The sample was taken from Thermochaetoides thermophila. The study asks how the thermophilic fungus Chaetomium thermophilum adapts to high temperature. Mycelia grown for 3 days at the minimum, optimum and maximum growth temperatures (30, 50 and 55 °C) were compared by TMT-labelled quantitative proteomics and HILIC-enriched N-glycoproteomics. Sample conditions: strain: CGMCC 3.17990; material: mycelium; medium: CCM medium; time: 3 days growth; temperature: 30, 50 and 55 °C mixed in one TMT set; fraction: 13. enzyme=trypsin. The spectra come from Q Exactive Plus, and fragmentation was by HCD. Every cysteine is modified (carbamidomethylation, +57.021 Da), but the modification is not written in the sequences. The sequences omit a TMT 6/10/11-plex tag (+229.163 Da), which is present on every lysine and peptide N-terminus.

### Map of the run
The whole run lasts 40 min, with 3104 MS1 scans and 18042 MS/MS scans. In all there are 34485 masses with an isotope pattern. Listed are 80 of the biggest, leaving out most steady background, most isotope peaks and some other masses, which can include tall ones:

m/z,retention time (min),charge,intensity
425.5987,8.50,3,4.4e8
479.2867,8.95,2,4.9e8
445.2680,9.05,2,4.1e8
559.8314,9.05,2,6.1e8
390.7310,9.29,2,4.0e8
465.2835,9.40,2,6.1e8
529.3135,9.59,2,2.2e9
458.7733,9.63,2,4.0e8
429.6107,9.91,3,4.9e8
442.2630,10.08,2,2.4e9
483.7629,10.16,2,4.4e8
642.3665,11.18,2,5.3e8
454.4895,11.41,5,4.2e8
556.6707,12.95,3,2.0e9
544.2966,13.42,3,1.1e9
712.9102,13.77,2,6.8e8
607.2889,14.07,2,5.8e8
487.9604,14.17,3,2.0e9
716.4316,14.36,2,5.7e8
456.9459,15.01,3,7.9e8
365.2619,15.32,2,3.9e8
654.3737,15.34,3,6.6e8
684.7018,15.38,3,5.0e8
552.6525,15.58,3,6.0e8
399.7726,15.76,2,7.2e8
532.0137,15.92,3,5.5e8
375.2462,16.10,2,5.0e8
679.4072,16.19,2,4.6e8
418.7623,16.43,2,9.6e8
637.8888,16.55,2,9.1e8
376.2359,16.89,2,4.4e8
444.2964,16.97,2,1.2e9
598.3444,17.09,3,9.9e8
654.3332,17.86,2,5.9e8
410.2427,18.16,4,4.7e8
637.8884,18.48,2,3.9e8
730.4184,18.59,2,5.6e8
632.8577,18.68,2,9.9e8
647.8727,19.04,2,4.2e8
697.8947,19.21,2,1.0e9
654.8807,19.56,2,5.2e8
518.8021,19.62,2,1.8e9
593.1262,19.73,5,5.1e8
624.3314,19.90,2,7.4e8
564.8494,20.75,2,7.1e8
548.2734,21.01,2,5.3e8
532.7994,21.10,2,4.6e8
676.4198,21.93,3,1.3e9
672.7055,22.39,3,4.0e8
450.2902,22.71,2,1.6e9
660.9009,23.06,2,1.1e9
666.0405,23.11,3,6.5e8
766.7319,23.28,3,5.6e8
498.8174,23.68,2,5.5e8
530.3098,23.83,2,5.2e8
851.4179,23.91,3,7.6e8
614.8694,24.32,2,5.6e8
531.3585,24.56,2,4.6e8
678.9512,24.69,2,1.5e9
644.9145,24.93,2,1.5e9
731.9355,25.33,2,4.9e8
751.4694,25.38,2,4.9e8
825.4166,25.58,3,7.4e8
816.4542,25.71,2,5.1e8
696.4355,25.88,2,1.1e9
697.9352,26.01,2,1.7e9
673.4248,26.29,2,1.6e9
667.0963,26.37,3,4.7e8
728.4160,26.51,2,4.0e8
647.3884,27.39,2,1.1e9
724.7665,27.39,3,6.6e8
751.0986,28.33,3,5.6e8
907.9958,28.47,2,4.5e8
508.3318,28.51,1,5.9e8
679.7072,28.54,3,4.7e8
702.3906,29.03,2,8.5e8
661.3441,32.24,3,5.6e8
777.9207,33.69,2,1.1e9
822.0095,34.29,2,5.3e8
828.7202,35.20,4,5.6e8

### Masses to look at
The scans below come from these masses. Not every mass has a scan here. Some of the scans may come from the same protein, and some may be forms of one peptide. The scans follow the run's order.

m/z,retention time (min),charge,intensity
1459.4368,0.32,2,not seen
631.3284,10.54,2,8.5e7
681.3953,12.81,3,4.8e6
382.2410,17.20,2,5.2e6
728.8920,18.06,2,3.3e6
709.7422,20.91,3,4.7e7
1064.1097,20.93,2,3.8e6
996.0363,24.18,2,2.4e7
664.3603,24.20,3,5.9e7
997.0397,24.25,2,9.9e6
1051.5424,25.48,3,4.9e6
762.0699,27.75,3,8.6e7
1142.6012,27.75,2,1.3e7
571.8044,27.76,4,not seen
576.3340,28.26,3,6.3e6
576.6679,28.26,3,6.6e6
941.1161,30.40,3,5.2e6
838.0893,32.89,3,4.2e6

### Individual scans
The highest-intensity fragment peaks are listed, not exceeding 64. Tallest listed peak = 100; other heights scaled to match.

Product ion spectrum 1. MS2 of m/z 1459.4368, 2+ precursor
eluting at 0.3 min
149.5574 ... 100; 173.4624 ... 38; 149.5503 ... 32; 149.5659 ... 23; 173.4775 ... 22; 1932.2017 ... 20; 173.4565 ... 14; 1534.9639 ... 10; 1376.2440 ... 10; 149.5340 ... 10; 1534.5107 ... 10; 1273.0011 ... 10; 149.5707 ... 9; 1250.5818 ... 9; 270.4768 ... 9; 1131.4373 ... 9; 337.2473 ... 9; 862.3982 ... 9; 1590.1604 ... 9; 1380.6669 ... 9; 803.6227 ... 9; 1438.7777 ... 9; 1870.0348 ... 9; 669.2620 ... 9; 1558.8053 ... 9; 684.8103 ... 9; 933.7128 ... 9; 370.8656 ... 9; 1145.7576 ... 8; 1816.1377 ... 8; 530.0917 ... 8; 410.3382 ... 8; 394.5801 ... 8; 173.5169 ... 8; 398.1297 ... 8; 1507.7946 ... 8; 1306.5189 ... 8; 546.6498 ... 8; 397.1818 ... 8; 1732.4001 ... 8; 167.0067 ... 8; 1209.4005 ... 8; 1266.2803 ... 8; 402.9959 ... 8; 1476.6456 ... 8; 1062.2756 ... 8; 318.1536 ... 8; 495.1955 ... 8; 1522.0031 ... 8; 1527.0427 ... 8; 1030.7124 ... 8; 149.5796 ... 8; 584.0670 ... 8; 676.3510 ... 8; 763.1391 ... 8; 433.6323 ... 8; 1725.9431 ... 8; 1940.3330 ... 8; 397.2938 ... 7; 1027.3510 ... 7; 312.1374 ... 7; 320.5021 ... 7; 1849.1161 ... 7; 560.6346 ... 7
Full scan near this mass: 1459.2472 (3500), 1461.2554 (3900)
Peaks accounted for: -
ID: no confident match

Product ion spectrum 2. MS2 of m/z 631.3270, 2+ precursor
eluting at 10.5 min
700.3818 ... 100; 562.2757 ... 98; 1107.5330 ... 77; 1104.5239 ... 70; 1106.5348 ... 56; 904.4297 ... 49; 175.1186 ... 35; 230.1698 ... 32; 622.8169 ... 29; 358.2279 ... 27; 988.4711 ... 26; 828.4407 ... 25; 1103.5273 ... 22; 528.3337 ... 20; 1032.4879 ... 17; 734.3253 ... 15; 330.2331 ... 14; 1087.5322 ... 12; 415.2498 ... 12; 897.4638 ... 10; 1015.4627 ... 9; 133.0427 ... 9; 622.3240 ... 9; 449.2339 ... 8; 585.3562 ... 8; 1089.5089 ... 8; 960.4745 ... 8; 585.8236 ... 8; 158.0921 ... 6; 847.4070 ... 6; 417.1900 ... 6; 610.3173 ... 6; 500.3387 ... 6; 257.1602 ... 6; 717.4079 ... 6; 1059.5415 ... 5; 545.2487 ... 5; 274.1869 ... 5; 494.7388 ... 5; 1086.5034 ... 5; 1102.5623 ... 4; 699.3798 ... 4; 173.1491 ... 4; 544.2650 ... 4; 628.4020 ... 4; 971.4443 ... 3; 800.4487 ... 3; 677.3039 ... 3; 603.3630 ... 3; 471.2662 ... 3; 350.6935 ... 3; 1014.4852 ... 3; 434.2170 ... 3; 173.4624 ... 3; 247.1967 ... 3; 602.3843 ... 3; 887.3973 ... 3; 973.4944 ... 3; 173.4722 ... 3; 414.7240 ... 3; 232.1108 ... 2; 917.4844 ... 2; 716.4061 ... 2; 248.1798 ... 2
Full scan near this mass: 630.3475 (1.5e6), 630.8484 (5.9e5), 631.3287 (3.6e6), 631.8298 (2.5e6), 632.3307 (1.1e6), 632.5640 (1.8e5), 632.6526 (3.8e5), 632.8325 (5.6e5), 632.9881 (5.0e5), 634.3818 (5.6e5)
Peaks accounted for: 133.0427 imm(C(cam)); 158.0921 y1-NH3; 175.1186 y1; 230.1698 intact tag; 257.1602 y2-NH3; 274.1869 y2; 330.2331 a1; 358.2279 b1; 415.2498 b2; 417.1900 y3-NH3; 434.2170 y3; 500.3387 a3; 528.3337 b3; 544.2650 y4-H2O; 545.2487 y4-NH3; 562.2757 y4; 585.3562 b4; 622.3240 p-H2O(2+); 622.8169 p-NH3(2+); 677.3039 y5; 700.3818 b5; 734.3253 y6; 800.4487 a6; 828.4407 b6; 847.4070 y7; 887.3973 y8-NH3; 904.4297 y8; 960.4745 a7; 971.4443 b7-NH3; 988.4711 b7; 1059.5415 a8; 1087.5322 b8
ID: QGLGDQCVR (99%)
Source protein: RNA helicase (CTHT_0052410, G0SDN5, Chaetomium thermophilum)

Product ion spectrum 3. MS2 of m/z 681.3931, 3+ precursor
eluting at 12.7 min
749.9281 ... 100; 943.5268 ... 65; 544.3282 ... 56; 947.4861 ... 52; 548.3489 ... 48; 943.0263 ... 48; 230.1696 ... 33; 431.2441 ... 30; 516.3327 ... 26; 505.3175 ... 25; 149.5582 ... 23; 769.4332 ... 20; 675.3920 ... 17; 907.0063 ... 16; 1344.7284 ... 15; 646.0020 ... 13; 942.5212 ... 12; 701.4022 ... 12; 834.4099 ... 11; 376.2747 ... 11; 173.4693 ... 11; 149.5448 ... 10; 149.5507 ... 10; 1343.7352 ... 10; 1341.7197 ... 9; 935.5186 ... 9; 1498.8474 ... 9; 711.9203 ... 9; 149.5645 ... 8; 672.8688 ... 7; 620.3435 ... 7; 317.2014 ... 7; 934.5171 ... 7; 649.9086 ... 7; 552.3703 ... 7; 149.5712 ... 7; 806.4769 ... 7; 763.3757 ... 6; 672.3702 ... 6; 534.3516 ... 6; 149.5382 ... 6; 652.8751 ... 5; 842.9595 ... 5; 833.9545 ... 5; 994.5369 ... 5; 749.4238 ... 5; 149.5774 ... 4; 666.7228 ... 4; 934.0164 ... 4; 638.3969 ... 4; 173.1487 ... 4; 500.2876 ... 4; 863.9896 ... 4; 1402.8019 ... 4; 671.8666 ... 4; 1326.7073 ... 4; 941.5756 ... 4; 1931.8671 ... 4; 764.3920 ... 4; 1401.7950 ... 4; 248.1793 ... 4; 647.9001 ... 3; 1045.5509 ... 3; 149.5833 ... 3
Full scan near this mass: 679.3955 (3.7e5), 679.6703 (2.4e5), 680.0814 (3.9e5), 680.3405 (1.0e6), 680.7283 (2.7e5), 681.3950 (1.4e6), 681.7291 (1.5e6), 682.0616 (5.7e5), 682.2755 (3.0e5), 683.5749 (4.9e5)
Peaks accounted for: 230.1696 intact tag; 317.2014 b1; 376.2747 y1; 431.2441 b2; 500.2876 y9(3+); 505.3175 y2; 516.3327 a3; 544.3282 b3; 548.3489 b6(2+); 552.3703 internal-PPK; 620.3435 y3; 638.3969 b8-H2O(2+); 652.8751 y7(2+); 675.3920 p-H2O(3+); 701.4022 y8(2+); 711.9203 b9(2+); 749.9281 y9(2+); 769.4332 b10(2+); 806.4769 y10(2+); 833.9545 b11(2+); 947.4861 y6; 1401.7950 y8; 1402.8019 y8 iso1; 1498.8474 y9
ID: SNIPPKPTEDEK (99%)
Source protein: Golgi SNAP receptor complex member 1 (CTHT_0009630, G0S0D5, Chaetomium thermophilum)

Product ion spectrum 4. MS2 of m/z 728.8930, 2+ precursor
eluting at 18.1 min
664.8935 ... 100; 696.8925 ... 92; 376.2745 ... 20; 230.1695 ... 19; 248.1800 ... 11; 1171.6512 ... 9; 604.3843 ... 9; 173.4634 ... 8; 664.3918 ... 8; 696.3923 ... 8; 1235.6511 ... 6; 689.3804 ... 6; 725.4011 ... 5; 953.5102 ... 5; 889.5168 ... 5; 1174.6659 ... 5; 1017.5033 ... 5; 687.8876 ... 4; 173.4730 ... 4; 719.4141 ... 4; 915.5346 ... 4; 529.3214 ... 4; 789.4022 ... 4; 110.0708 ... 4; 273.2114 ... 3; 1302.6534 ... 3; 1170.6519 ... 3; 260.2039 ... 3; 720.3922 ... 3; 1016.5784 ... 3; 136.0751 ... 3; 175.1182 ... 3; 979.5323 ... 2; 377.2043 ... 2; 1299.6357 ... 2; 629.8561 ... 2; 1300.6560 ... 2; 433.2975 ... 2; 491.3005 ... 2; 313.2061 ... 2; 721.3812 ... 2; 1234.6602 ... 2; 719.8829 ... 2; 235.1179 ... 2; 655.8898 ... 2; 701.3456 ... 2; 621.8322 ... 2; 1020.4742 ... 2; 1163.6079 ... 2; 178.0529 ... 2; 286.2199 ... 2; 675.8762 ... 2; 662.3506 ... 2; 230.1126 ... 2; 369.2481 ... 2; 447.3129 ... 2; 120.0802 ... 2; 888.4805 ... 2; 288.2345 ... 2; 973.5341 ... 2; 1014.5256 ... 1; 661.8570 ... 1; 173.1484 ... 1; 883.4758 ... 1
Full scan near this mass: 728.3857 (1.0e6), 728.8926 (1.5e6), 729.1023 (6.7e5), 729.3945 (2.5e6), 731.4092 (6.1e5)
Peaks accounted for: 230.1695 intact tag; 376.2745 y1; 377.2043 b1; 491.3005 y2; 604.3843 y3; 696.8925 p-CH4SO(2+); 719.4141 y4; 719.8829 p-H2O(2+); 789.4022 b5-CH4SO; 915.5346 y6-CH4SO; 979.5323 y6; 1016.5784 y7-CH4SO; 1017.5033 b7-CH4SO
ID: M(ox)TM(ox)LDLDK (90%)
Source protein: Phosducin-like protein (CTHT_0014620, G0S1S3, Chaetomium thermophilum)

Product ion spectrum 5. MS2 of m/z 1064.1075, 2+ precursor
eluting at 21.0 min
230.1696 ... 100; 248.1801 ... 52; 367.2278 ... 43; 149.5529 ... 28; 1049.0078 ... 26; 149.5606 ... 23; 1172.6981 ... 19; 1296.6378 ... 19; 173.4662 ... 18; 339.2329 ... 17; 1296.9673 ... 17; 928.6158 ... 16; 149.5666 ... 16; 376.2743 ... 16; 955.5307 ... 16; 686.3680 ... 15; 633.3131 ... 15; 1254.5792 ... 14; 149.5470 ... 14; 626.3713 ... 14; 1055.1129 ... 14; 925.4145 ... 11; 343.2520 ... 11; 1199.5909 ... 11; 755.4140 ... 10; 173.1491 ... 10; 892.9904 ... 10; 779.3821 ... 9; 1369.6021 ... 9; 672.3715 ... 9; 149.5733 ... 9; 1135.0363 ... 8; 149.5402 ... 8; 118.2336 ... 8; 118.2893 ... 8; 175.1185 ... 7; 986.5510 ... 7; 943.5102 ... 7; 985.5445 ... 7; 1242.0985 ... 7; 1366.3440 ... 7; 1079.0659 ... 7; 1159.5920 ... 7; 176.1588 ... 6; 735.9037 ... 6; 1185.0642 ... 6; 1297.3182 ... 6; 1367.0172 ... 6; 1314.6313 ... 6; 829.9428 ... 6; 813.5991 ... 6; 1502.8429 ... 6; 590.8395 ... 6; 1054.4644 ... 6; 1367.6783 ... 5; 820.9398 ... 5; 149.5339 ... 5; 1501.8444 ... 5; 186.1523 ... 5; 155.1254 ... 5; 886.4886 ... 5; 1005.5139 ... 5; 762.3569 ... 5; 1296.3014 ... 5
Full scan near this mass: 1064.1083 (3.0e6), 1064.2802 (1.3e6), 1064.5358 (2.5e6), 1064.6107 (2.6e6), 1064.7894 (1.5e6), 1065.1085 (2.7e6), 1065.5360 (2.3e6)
Peaks accounted for: 230.1696 intact tag; 343.2520 b1; 376.2743 y1; 626.3713 y3; 755.4140 y4; 813.5991 b3; 892.9904 y11(2+); 928.6158 b4; 955.5307 y6; 1055.1129 p-H2O(2+); 1172.6981 b6; 1199.5909 y8; 1296.6378 y9-H2O; 1314.6313 y9; 1501.8444 b9; 1502.8429 b9 iso1
ID: ILKDEDTVESYK (99%)
Source protein: UV excision repair protein RAD23 (CTHT_0025730, G0S673, Chaetomium thermophilum)

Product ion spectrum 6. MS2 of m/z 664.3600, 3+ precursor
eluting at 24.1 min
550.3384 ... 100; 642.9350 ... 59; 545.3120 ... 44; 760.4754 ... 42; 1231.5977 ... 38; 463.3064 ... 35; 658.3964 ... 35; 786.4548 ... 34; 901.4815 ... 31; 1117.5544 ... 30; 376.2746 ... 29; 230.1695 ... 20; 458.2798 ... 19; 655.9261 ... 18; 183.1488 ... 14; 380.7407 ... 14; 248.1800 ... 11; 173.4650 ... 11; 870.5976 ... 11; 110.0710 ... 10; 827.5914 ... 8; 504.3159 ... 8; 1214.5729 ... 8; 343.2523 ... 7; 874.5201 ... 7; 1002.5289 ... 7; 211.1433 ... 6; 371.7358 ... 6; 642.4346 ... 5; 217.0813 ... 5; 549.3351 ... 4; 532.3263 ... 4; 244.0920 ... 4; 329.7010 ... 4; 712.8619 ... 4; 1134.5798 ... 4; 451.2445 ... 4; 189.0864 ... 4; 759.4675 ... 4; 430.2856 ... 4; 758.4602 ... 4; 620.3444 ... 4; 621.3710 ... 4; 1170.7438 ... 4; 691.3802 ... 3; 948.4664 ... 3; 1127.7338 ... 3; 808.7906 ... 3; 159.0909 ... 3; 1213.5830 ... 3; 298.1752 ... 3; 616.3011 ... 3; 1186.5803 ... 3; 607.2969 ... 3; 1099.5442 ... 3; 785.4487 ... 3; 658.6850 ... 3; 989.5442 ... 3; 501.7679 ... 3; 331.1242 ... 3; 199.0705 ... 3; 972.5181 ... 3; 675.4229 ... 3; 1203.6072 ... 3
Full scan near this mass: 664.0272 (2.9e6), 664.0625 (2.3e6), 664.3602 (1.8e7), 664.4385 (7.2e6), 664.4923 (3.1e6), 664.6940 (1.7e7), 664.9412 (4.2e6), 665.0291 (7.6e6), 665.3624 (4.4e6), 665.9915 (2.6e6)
Peaks accounted for: 183.1488 internal-PL-CO; 189.0864 internal-DT-CO; 199.0705 internal-DT-H2O; 211.1433 internal-PL; 217.0813 internal-DT; 230.1695 intact tag; 244.0920 internal-QD; 298.1752 internal-PLS; 331.1242 internal-TDN; 343.2523 b1; 371.7358 y5-H2O(2+); 376.2746 y1; 380.7407 y5(2+); 430.2856 b2; 463.3064 y2; 532.3263 y3-H2O; 545.3120 b3; 550.3384 y3; 658.3964 b4; 658.6850 p-NH3(3+); 758.4602 a5; 760.4754 y5; 786.4548 b5; 874.5201 y6; 901.4815 b6; 972.5181 y7-NH3; 989.5442 y7; 1002.5289 b7; 1099.5442 b8-H2O; 1117.5544 b8; 1203.6072 a9; 1213.5830 b9-H2O; 1214.5729 b9-NH3; 1231.5977 b9
ID: LSDLQDTDNPLSSK (99%)
Source protein: RNA helicase (CTHT_0052410, G0SDN5, Chaetomium thermophilum)

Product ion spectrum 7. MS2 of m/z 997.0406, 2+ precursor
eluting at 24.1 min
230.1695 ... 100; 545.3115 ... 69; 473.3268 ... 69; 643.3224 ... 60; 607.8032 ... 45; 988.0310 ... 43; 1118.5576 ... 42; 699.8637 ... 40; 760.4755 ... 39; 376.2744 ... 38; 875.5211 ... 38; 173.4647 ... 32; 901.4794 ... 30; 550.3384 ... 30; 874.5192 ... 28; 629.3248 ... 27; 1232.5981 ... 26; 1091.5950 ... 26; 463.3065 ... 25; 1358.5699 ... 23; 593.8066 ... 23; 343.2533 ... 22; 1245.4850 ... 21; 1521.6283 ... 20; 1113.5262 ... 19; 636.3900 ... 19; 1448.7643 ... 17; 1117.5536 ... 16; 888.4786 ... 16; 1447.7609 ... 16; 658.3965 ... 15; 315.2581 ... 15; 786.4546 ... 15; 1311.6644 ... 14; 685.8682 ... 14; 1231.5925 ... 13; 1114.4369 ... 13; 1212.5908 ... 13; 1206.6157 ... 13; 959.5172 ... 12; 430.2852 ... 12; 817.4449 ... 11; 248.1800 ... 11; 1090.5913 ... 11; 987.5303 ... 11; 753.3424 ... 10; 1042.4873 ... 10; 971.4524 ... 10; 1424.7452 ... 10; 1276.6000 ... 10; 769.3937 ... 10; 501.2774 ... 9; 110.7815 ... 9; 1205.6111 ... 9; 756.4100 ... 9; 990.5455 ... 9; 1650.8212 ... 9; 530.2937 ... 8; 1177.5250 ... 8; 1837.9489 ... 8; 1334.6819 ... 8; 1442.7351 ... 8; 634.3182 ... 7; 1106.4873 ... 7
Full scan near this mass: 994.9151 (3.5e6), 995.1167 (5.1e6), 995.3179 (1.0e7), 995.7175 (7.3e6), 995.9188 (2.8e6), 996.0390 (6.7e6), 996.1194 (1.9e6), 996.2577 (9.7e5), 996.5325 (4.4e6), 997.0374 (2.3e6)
Peaks accounted for: 230.1695 intact tag; 315.2581 a1; 343.2533 b1; 376.2744 y1; 430.2852 b2; 463.3065 y2; 545.3115 b3; 550.3384 y3; 658.3965 b4; 760.4755 y5; 786.4546 b5; 874.5192 y6; 875.5211 y6 iso1; 901.4794 b6; 987.5303 p-NH3(2+); 988.0310 p-NH3(2+) iso1; 1090.5913 y8; 1091.5950 y8 iso1; 1117.5536 b8; 1118.5576 b8 iso1; 1205.6111 y9; 1206.6157 y9 iso1; 1231.5925 b9; 1232.5981 b9 iso1
ID: LSDLQDTDNPLSSK with an M+2 precursor (99%)
Source protein: RNA helicase (CTHT_0052410, G0SDN5, Chaetomium thermophilum)

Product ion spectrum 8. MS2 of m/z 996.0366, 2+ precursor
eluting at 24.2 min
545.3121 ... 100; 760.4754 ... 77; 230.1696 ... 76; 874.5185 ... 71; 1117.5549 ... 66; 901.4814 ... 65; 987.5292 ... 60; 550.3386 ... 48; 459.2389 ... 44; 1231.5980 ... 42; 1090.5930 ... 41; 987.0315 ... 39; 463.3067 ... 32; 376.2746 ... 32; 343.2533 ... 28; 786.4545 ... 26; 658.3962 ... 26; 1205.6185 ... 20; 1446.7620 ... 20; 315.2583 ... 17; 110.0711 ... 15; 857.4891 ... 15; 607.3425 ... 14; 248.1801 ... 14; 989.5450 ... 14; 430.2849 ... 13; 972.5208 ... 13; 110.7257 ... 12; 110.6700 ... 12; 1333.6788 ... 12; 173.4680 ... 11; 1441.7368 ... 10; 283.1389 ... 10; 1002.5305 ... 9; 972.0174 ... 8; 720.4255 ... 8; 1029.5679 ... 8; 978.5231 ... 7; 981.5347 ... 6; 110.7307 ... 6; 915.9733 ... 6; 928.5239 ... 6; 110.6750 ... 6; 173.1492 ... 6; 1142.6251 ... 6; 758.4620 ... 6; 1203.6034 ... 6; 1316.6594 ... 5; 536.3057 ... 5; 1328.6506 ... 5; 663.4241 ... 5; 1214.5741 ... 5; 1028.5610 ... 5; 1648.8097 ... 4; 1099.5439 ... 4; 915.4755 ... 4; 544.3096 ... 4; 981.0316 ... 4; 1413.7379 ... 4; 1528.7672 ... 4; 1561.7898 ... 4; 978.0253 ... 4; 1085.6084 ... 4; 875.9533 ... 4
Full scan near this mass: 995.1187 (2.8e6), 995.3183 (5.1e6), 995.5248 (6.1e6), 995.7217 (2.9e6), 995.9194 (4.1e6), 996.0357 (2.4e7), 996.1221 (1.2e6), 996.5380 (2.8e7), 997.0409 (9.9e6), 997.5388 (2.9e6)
Same neutral mass as scan 6, at another charge and at about the same time. Recurring here: that scan's b8, b9, y1, y2, y3, y5, y6 and y7.
Peaks accounted for: 230.1696 intact tag; 315.2583 a1; 343.2533 b1; 376.2746 y1; 430.2849 b2; 463.3067 y2; 545.3121 b3; 550.3386 y3; 658.3962 b4; 663.4241 y4; 758.4620 a5; 760.4754 y5; 786.4545 b5; 857.4891 y6-NH3; 874.5185 y6; 901.4814 b6; 972.5208 y7-NH3; 987.0315 p-H2O(2+); 987.5292 p-NH3(2+); 989.5450 y7; 1002.5305 b7; 1090.5930 y8; 1099.5439 b8-H2O; 1117.5549 b8; 1203.6034 a9; 1205.6185 y9; 1214.5741 b9-NH3; 1231.5980 b9; 1316.6594 y10-NH3; 1328.6506 b10; 1333.6788 y10; 1413.7379 a11; 1441.7368 b11; 1446.7620 y11; 1528.7672 b12; 1561.7898 y12; 1648.8097 y13
ID: LSDLQDTDNPLSSK (99%)
Source protein: RNA helicase (CTHT_0052410, G0SDN5, Chaetomium thermophilum)

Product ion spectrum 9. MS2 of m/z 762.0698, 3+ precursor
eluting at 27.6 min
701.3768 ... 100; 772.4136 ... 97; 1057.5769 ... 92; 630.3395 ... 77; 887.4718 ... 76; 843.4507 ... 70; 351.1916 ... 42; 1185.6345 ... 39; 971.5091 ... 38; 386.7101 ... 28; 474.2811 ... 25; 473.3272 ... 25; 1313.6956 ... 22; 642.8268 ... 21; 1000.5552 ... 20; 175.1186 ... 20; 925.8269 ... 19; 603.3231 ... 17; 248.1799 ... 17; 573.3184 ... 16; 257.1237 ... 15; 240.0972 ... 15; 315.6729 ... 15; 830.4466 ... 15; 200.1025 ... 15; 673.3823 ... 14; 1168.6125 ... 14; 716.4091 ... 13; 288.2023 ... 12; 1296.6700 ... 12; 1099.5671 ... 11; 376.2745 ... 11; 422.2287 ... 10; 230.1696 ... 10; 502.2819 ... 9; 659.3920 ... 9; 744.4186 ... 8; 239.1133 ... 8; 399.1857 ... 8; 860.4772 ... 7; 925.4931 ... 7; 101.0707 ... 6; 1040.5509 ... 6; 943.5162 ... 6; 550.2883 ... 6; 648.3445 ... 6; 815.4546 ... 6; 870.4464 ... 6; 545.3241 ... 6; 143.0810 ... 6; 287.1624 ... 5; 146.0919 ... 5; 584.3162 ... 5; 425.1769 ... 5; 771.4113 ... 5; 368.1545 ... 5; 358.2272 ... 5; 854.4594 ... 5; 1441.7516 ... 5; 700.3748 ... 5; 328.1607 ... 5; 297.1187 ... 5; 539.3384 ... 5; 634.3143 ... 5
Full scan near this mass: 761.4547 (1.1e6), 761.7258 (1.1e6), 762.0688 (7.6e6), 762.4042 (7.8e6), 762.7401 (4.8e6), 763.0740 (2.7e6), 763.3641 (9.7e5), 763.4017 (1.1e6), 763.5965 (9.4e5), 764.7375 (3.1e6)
Peaks accounted for: 101.0707 imm(Q); 143.0810 internal-AA; 175.1186 y1; 200.1025 internal-AQ; 230.1696 intact tag; 257.1237 internal-QQ; 288.2023 y2; 328.1607 internal-AQQ; 358.2272 b2; 474.2811 y3; 502.2819 b4; 545.3241 a5; 573.3184 b5; 584.3162 y10-H2O(2+); 603.3231 y4; 630.3395 b6; 648.3445 y11-H2O(2+); 673.3823 a7; 701.3768 b7; 716.4091 y5; 744.4186 a8; 772.4136 b8; 815.4546 a9; 830.4466 y6; 843.4507 b9; 870.4464 y7-NH3; 887.4718 y7; 943.5162 a10; 971.5091 b10; 1000.5552 y8; 1040.5509 y9-NH3; 1057.5769 y9; 1099.5671 b11; 1168.6125 y10-NH3; 1185.6345 y10; 1296.6700 y11-NH3; 1313.6956 y11; 1441.7516 y12
ID: GASGAGAAAQQQGLGNLEWLR (99%)
Source protein: UV excision repair protein RAD23 (CTHT_0025730, G0S673, Chaetomium thermophilum)

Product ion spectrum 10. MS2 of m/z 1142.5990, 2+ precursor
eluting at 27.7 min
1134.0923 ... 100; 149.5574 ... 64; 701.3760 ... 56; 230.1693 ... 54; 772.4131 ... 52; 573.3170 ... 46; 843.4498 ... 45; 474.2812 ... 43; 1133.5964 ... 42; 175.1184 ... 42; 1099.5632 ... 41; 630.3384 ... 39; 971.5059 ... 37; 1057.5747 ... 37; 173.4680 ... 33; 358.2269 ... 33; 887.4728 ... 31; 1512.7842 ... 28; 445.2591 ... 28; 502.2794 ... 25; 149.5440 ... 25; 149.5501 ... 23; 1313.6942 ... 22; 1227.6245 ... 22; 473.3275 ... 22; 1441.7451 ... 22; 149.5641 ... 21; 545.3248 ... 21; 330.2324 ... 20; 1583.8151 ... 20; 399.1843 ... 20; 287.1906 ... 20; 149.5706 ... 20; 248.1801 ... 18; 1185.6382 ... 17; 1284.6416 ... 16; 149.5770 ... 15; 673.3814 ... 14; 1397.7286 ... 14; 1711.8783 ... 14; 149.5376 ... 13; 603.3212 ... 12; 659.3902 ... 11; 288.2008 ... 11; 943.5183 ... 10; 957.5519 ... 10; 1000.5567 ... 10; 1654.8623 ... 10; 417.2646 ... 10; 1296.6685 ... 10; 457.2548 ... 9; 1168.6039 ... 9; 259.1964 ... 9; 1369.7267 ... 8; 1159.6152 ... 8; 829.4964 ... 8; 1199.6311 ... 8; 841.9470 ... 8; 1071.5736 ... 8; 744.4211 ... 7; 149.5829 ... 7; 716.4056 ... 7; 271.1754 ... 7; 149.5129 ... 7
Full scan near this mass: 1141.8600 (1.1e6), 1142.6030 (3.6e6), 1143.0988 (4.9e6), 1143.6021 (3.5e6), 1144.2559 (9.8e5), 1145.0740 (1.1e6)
Same neutral mass as scan 9, in a different charge state and at about the same time. Shared peaks include that scan's y4, y5, y7, y8, y9, y10, y11 and y12.
Peaks accounted for: 175.1184 y1; 230.1693 intact tag; 259.1964 a1; 271.1754 y2-NH3; 287.1906 b1; 288.2008 y2; 330.2324 a2; 358.2269 b2; 417.2646 a3; 445.2591 b3; 457.2548 y3-NH3; 474.2812 y3; 502.2794 b4; 545.3248 a5; 573.3170 b5; 603.3212 y4; 630.3384 b6; 673.3814 a7; 701.3760 b7; 716.4056 y5; 744.4211 a8; 772.4131 b8; 843.4498 b9; 887.4728 y7; 943.5183 a10; 971.5059 b10; 1000.5567 y8; 1057.5747 y9; 1071.5736 a11; 1099.5632 b11; 1133.5964 p-H2O(2+); 1134.0923 p-NH3(2+); 1168.6039 y10-NH3; 1185.6382 y10; 1199.6311 a12; 1227.6245 b12; 1284.6416 b13; 1296.6685 y11-NH3; 1313.6942 y11; 1369.7267 a14; 1397.7286 b14; 1441.7451 y12; 1512.7842 y13; 1583.8151 y14; 1654.8623 y15; 1711.8783 y16
ID: GASGAGAAAQQQGLGNLEWLR (99%)
Source protein: UV excision repair protein RAD23 (CTHT_0025730, G0S673, Chaetomium thermophilum)

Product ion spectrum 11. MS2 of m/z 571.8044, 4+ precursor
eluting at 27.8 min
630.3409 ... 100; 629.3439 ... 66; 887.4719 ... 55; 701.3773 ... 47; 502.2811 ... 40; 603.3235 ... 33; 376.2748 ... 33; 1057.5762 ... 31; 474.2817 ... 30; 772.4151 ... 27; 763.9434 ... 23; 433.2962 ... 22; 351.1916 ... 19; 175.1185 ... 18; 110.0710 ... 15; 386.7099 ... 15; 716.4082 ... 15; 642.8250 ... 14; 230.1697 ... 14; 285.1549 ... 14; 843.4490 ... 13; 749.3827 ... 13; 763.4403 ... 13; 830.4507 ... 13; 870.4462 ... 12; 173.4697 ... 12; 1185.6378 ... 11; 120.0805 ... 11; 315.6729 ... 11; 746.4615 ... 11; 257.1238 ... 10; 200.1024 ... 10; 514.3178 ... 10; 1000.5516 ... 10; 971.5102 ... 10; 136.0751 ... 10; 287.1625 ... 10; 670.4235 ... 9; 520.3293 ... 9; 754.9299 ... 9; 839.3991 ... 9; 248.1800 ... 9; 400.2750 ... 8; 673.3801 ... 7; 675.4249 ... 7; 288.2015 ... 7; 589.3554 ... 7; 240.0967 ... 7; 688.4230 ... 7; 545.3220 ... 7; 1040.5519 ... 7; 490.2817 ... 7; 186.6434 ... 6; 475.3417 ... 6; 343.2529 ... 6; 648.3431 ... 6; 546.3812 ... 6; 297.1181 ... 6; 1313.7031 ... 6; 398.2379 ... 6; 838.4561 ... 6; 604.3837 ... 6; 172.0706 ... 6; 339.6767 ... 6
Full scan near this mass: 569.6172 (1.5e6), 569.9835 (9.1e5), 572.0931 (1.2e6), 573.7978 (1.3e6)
Same neutral mass as scan 9, in a different charge state and at about the same time. The peaks in common include that scan's y4, y5, y6, y7, y8, y9, y10 and y11.
Peaks accounted for: 172.0706 internal-GN; 175.1185 y1; 200.1024 internal-AQ; 230.1697 intact tag; 257.1238 internal-QQ; 285.1549 internal-LGN; 288.2015 y2; 398.2379 internal-LGNL; 474.2817 y3; 502.2811 b4; 603.3235 y4; 630.3409 b6; 648.3431 y11-H2O(2+); 673.3801 a7; 701.3773 b7; 716.4082 y5; 772.4151 b8; 830.4507 y6; 843.4490 b9; 870.4462 y7-NH3; 887.4719 y7; 971.5102 b10; 1000.5516 y8; 1040.5519 y9-NH3; 1057.5762 y9; 1185.6378 y10; 1313.7031 y11
ID: GASGAGAAAQQQGLGNLEWLR (99%)
Source protein: UV excision repair protein RAD23 (CTHT_0025730, G0S673, Chaetomium thermophilum)

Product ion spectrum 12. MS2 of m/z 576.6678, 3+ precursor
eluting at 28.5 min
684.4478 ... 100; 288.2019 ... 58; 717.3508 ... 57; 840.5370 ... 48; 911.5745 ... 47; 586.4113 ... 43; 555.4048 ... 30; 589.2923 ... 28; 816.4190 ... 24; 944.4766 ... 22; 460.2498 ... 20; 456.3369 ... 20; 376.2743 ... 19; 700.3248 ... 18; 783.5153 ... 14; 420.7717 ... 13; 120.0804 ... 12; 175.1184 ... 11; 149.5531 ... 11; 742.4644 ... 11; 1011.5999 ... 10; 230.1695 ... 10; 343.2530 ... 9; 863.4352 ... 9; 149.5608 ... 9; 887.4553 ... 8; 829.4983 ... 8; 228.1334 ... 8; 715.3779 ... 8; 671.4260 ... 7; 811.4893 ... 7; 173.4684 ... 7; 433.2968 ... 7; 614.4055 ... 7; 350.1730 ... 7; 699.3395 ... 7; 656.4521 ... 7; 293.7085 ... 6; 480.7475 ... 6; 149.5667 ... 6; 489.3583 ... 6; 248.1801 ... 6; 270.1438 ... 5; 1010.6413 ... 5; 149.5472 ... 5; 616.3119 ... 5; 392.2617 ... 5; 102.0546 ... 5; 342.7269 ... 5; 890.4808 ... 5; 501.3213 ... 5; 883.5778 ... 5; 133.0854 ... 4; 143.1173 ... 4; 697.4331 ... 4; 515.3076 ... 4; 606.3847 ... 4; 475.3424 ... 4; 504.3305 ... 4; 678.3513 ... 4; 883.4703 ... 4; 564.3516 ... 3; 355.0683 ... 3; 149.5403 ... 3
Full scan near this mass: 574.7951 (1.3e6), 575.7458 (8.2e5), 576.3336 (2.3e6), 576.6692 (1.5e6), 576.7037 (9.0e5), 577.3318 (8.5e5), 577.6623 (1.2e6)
Peaks accounted for: 102.0546 imm(E); 175.1184 y1; 228.1334 internal-VQ; 230.1695 intact tag; 288.2019 y2; 343.2530 b1; 350.1730 y6-H2O(2+); 456.3369 b2; 460.2498 y4; 555.4048 b3; 589.2923 y5; 656.4521 a4; 684.4478 b4; 699.3395 y6-H2O; 700.3248 y6-NH3; 717.3508 y6; 783.5153 b5; 816.4190 y7; 840.5370 b6; 883.5778 a7; 887.4553 y8; 911.5745 b7; 944.4766 y9; 1010.6413 b8
ID: ILVEVGAVQEGDLR with an M+1 precursor (99%)
Source protein: Phosducin-like protein (CTHT_0014620, G0S1S3, Chaetomium thermophilum)

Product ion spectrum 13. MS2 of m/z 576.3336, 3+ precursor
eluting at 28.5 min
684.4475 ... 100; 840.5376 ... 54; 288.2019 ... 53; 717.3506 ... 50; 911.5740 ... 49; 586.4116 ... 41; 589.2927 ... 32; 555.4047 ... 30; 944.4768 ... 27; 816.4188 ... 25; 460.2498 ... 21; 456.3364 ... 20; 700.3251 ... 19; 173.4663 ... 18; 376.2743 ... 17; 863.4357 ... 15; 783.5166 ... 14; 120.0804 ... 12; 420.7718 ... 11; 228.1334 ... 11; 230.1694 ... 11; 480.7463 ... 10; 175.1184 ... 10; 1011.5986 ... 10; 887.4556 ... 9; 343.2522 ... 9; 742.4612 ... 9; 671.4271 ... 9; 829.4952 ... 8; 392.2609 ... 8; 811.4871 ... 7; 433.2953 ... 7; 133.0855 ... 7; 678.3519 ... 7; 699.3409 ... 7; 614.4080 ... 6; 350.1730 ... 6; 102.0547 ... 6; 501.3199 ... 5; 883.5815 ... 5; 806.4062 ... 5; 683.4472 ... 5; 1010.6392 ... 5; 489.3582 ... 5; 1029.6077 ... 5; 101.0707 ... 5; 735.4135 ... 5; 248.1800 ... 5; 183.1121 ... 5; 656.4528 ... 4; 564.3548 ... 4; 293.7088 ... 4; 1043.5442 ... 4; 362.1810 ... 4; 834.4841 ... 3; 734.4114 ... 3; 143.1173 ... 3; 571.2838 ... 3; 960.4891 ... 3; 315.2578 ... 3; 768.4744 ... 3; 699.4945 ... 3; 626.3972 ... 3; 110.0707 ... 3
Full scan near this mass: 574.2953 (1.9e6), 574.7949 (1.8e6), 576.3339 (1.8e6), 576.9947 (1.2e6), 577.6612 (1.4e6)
Peaks accounted for: 101.0707 imm(Q); 102.0547 imm(E); 175.1184 y1; 228.1334 internal-VQ; 230.1694 intact tag; 288.2019 y2; 315.2578 a1; 343.2522 b1; 350.1730 y6-H2O(2+); 456.3364 b2; 460.2498 y4; 555.4047 b3; 571.2838 y5-H2O; 589.2927 y5; 656.4528 a4; 684.4475 b4; 699.3409 y6-H2O; 700.3251 y6-NH3; 717.3506 y6; 783.5166 b5; 816.4188 y7; 840.5376 b6; 883.5815 a7; 887.4556 y8; 911.5740 b7; 944.4768 y9; 1010.6392 b8; 1043.5442 y10
ID: ILVEVGAVQEGDLR (99%)
Source protein: Phosducin-like protein (CTHT_0014620, G0S1S3, Chaetomium thermophilum)

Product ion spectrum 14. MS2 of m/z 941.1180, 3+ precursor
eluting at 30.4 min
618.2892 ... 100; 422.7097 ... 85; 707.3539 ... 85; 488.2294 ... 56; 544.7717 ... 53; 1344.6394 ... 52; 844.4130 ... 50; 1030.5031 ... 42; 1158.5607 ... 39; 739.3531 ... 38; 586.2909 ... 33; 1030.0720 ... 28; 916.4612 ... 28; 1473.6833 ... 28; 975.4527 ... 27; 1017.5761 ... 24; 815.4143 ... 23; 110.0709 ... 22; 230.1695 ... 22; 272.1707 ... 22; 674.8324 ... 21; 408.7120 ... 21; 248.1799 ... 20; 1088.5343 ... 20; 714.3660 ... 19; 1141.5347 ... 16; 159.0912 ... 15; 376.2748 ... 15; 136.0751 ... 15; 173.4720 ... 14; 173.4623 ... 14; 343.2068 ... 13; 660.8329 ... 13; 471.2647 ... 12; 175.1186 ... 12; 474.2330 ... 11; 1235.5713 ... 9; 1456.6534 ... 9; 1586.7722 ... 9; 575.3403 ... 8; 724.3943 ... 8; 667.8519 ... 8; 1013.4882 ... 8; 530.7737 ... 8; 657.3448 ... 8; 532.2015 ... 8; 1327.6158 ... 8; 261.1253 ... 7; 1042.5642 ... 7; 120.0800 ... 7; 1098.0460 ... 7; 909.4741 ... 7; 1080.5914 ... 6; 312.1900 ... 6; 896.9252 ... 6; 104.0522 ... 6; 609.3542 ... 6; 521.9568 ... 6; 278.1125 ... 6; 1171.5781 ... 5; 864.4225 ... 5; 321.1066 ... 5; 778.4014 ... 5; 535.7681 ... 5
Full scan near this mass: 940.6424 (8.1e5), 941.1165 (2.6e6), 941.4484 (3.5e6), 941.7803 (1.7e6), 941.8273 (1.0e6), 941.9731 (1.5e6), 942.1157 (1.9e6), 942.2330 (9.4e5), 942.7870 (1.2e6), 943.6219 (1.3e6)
Peaks accounted for: 104.0522 imm(M); 110.0709 imm(H); 120.0800 imm(F); 159.0912 imm(W); 175.1186 y1; 230.1695 intact tag; 261.1253 internal-LM(ox); 272.1707 y2; 343.2068 y3; 422.7097 b5(2+); 471.2647 y4; 488.2294 b6(2+); 535.7681 b7-H2O(2+); 544.7717 b7(2+); 618.2892 b8(2+); 657.3448 y5; 674.8324 b9(2+); 707.3539 b4; 714.3660 y6; 739.3531 b10(2+); 815.4143 y7; 844.4130 b5; 916.4612 y8; 975.4527 b6; 1030.5031 y9; 1088.5343 b7; 1141.5347 y10-NH3; 1158.5607 y10; 1171.5781 b8-CH4SO; 1235.5713 b8; 1327.6158 y11-NH3; 1344.6394 y11; 1456.6534 y12-NH3; 1473.6833 y12; 1586.7722 y13
ID: NFTDHMLM(ox)IEWQNTTGWQAPR (99%)
Source protein: Branched-chain-amino-acid aminotransferase (CTHT_0042870, G0SAN1, Chaetomium thermophilum)

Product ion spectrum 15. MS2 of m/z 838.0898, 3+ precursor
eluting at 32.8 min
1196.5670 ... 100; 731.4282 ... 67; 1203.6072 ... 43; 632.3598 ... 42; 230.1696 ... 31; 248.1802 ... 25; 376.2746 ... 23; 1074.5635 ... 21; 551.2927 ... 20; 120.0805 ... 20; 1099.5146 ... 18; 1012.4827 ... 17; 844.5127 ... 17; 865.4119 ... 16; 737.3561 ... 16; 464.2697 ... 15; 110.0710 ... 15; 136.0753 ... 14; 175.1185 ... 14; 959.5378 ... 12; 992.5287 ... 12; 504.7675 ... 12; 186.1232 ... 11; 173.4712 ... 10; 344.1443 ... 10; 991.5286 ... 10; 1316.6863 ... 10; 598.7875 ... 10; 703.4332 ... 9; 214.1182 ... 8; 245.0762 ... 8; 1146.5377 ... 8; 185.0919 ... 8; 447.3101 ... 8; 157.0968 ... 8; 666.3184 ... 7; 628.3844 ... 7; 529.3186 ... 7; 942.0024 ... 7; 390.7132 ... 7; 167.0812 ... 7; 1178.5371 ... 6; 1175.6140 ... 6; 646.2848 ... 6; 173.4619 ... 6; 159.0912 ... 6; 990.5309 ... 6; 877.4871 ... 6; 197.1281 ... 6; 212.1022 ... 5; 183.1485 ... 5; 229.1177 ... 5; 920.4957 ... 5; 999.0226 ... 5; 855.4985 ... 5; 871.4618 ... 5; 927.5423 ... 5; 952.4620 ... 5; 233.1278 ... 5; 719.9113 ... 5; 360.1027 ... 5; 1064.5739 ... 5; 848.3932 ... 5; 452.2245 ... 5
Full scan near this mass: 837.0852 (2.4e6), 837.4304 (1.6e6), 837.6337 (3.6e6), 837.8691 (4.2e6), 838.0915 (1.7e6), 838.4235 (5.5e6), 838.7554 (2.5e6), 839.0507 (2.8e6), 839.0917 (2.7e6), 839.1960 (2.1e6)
Peaks accounted for: 120.0805 imm(F); 136.0753 imm(Y); 157.0968 internal-PS-CO; 167.0812 internal-PS-H2O; 175.1185 y1; 185.0919 internal-PS; 186.1232 internal-VN-CO; 214.1182 internal-VN; 229.1177 internal-LD; 230.1696 intact tag; 245.0762 internal-DE; 344.1443 internal-LDD; 360.1027 internal-DDE; 452.2245 y3; 464.2697 b2; 551.2927 y4; 598.7875 y10(2+); 632.3598 b4; 646.2848 internal-PSFQAD; 666.3184 y5; 703.4332 a5; 731.4282 b5; 737.3561 y6; 844.5127 b6; 848.3932 y7-NH3; 865.4119 y7; 959.5378 b7; 1012.4827 y8; 1074.5635 b8; 1099.5146 y9; 1175.6140 a9; 1196.5670 y10; 1203.6072 b9; 1316.6863 b10
ID: SFPAVLDDEIPSFQADVNYR (99%)
Source protein: Carbohydrate esterase family 16 protein (CTHT_0038570, G0S8M1, Chaetomium thermophilum)

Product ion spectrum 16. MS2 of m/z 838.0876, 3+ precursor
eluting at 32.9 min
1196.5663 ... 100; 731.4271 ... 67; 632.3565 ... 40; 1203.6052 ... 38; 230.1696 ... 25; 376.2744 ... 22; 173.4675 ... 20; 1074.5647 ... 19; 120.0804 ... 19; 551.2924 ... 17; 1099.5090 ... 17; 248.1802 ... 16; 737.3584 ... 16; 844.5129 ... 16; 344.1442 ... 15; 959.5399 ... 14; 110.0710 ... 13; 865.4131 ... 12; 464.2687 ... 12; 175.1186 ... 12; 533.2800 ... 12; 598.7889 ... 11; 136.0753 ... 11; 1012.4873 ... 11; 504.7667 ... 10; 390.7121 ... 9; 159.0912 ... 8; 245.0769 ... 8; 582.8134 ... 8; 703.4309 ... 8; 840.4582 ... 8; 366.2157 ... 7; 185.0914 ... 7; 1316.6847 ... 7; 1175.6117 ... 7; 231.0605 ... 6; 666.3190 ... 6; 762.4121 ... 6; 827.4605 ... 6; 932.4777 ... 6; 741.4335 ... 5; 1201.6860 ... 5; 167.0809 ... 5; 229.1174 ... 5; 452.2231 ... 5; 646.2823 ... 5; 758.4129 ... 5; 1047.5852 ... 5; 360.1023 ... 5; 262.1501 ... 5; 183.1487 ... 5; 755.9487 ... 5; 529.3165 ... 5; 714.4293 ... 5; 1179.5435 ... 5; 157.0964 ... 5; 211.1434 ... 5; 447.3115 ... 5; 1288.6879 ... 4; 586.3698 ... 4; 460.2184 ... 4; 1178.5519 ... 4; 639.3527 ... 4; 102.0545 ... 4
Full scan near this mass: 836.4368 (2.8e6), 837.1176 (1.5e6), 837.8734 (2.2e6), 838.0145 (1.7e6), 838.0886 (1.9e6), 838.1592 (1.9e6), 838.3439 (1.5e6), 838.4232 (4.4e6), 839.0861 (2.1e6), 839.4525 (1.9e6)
Same precursor as scan 15 and at about the same time. Recurring here: that scan's y4, y5, y6, y7, y8, y9, y10 and y10(2+).
Peaks accounted for: 102.0545 imm(E); 120.0804 imm(F); 136.0753 imm(Y); 157.0964 internal-PS-CO; 167.0809 internal-PS-H2O; 175.1186 y1; 183.1487 internal-IP-CO; 185.0914 internal-PS; 211.1434 internal-IP; 229.1174 internal-LD; 230.1696 intact tag; 231.0605 internal-DD; 245.0769 internal-DE; 344.1442 internal-LDD; 360.1023 internal-DDE; 452.2231 y3; 460.2184 internal-PSFQ; 464.2687 b2; 533.2800 y4-H2O; 551.2924 y4; 598.7889 y10(2+); 632.3565 b4; 646.2823 internal-PSFQAD; 666.3190 y5; 703.4309 a5; 731.4271 b5; 737.3584 y6; 844.5129 b6; 865.4131 y7; 959.5399 b7; 1012.4873 y8; 1074.5647 b8; 1099.5090 y9; 1175.6117 a9; 1178.5519 y10-H2O; 1179.5435 y10-NH3; 1196.5663 y10; 1203.6052 b9; 1288.6879 a10; 1316.6847 b10
ID: SFPAVLDDEIPSFQADVNYR (99%)
Source protein: Carbohydrate esterase family 16 protein (CTHT_0038570, G0S8M1, Chaetomium thermophilum)

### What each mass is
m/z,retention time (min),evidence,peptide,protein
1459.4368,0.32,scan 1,unlabelled,-
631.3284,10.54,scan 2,QGLGDQCVR,RNA helicase (G0SDN5)
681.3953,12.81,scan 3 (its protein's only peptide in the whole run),SNIPPKPTEDEK,Golgi SNAP receptor complex member 1 (G0S0D5) (rests on one peptide)
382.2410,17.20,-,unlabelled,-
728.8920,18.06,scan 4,M(ox)TM(ox)LDLDK,Phosducin-like protein (G0S1S3)
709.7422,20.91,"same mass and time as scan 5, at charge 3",ILKDEDTVESYK,UV excision repair protein RAD23 (G0S673)
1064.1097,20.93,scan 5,ILKDEDTVESYK,UV excision repair protein RAD23 (G0S673)
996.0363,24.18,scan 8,LSDLQDTDNPLSSK,RNA helicase (G0SDN5)
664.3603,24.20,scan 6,LSDLQDTDNPLSSK,RNA helicase (G0SDN5)
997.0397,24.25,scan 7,LSDLQDTDNPLSSK with an M+2 precursor,RNA helicase (G0SDN5)
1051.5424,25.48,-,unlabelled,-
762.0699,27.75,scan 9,GASGAGAAAQQQGLGNLEWLR,UV excision repair protein RAD23 (G0S673)
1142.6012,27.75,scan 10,GASGAGAAAQQQGLGNLEWLR,UV excision repair protein RAD23 (G0S673)
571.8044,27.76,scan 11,GASGAGAAAQQQGLGNLEWLR,UV excision repair protein RAD23 (G0S673)
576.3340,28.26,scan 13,ILVEVGAVQEGDLR,Phosducin-like protein (G0S1S3)
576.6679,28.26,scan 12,ILVEVGAVQEGDLR with an M+1 precursor,Phosducin-like protein (G0S1S3)
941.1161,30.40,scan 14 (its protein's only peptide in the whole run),NFTDHMLM(ox)IEWQNTTGWQAPR,Branched-chain-amino-acid aminotransferase (G0SAN1) (rests on one peptide)
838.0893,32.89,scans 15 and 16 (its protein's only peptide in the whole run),SFPAVLDDEIPSFQADVNYR,Carbohydrate esterase family 16 protein (G0S8M1) (rests on one peptide)

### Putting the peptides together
- Scans 2, 6, 7 and 8: 2 peptides of RNA helicase (CTHT_0052410, G0SDN5, Chaetomium thermophilum). These scans cover residues 157-170 and 330-338 of its 580 residues.
- Scans 4, 12 and 13: 2 peptides of Phosducin-like protein (CTHT_0014620, G0S1S3, Chaetomium thermophilum). These scans cover residues 200-221 of its 269 residues.
- Scans 5, 9, 10 and 11: 2 peptides of UV excision repair protein RAD23 (CTHT_0025730, G0S673, Chaetomium thermophilum). These scans cover residues 49-60 and 237-257 of its 376 residues.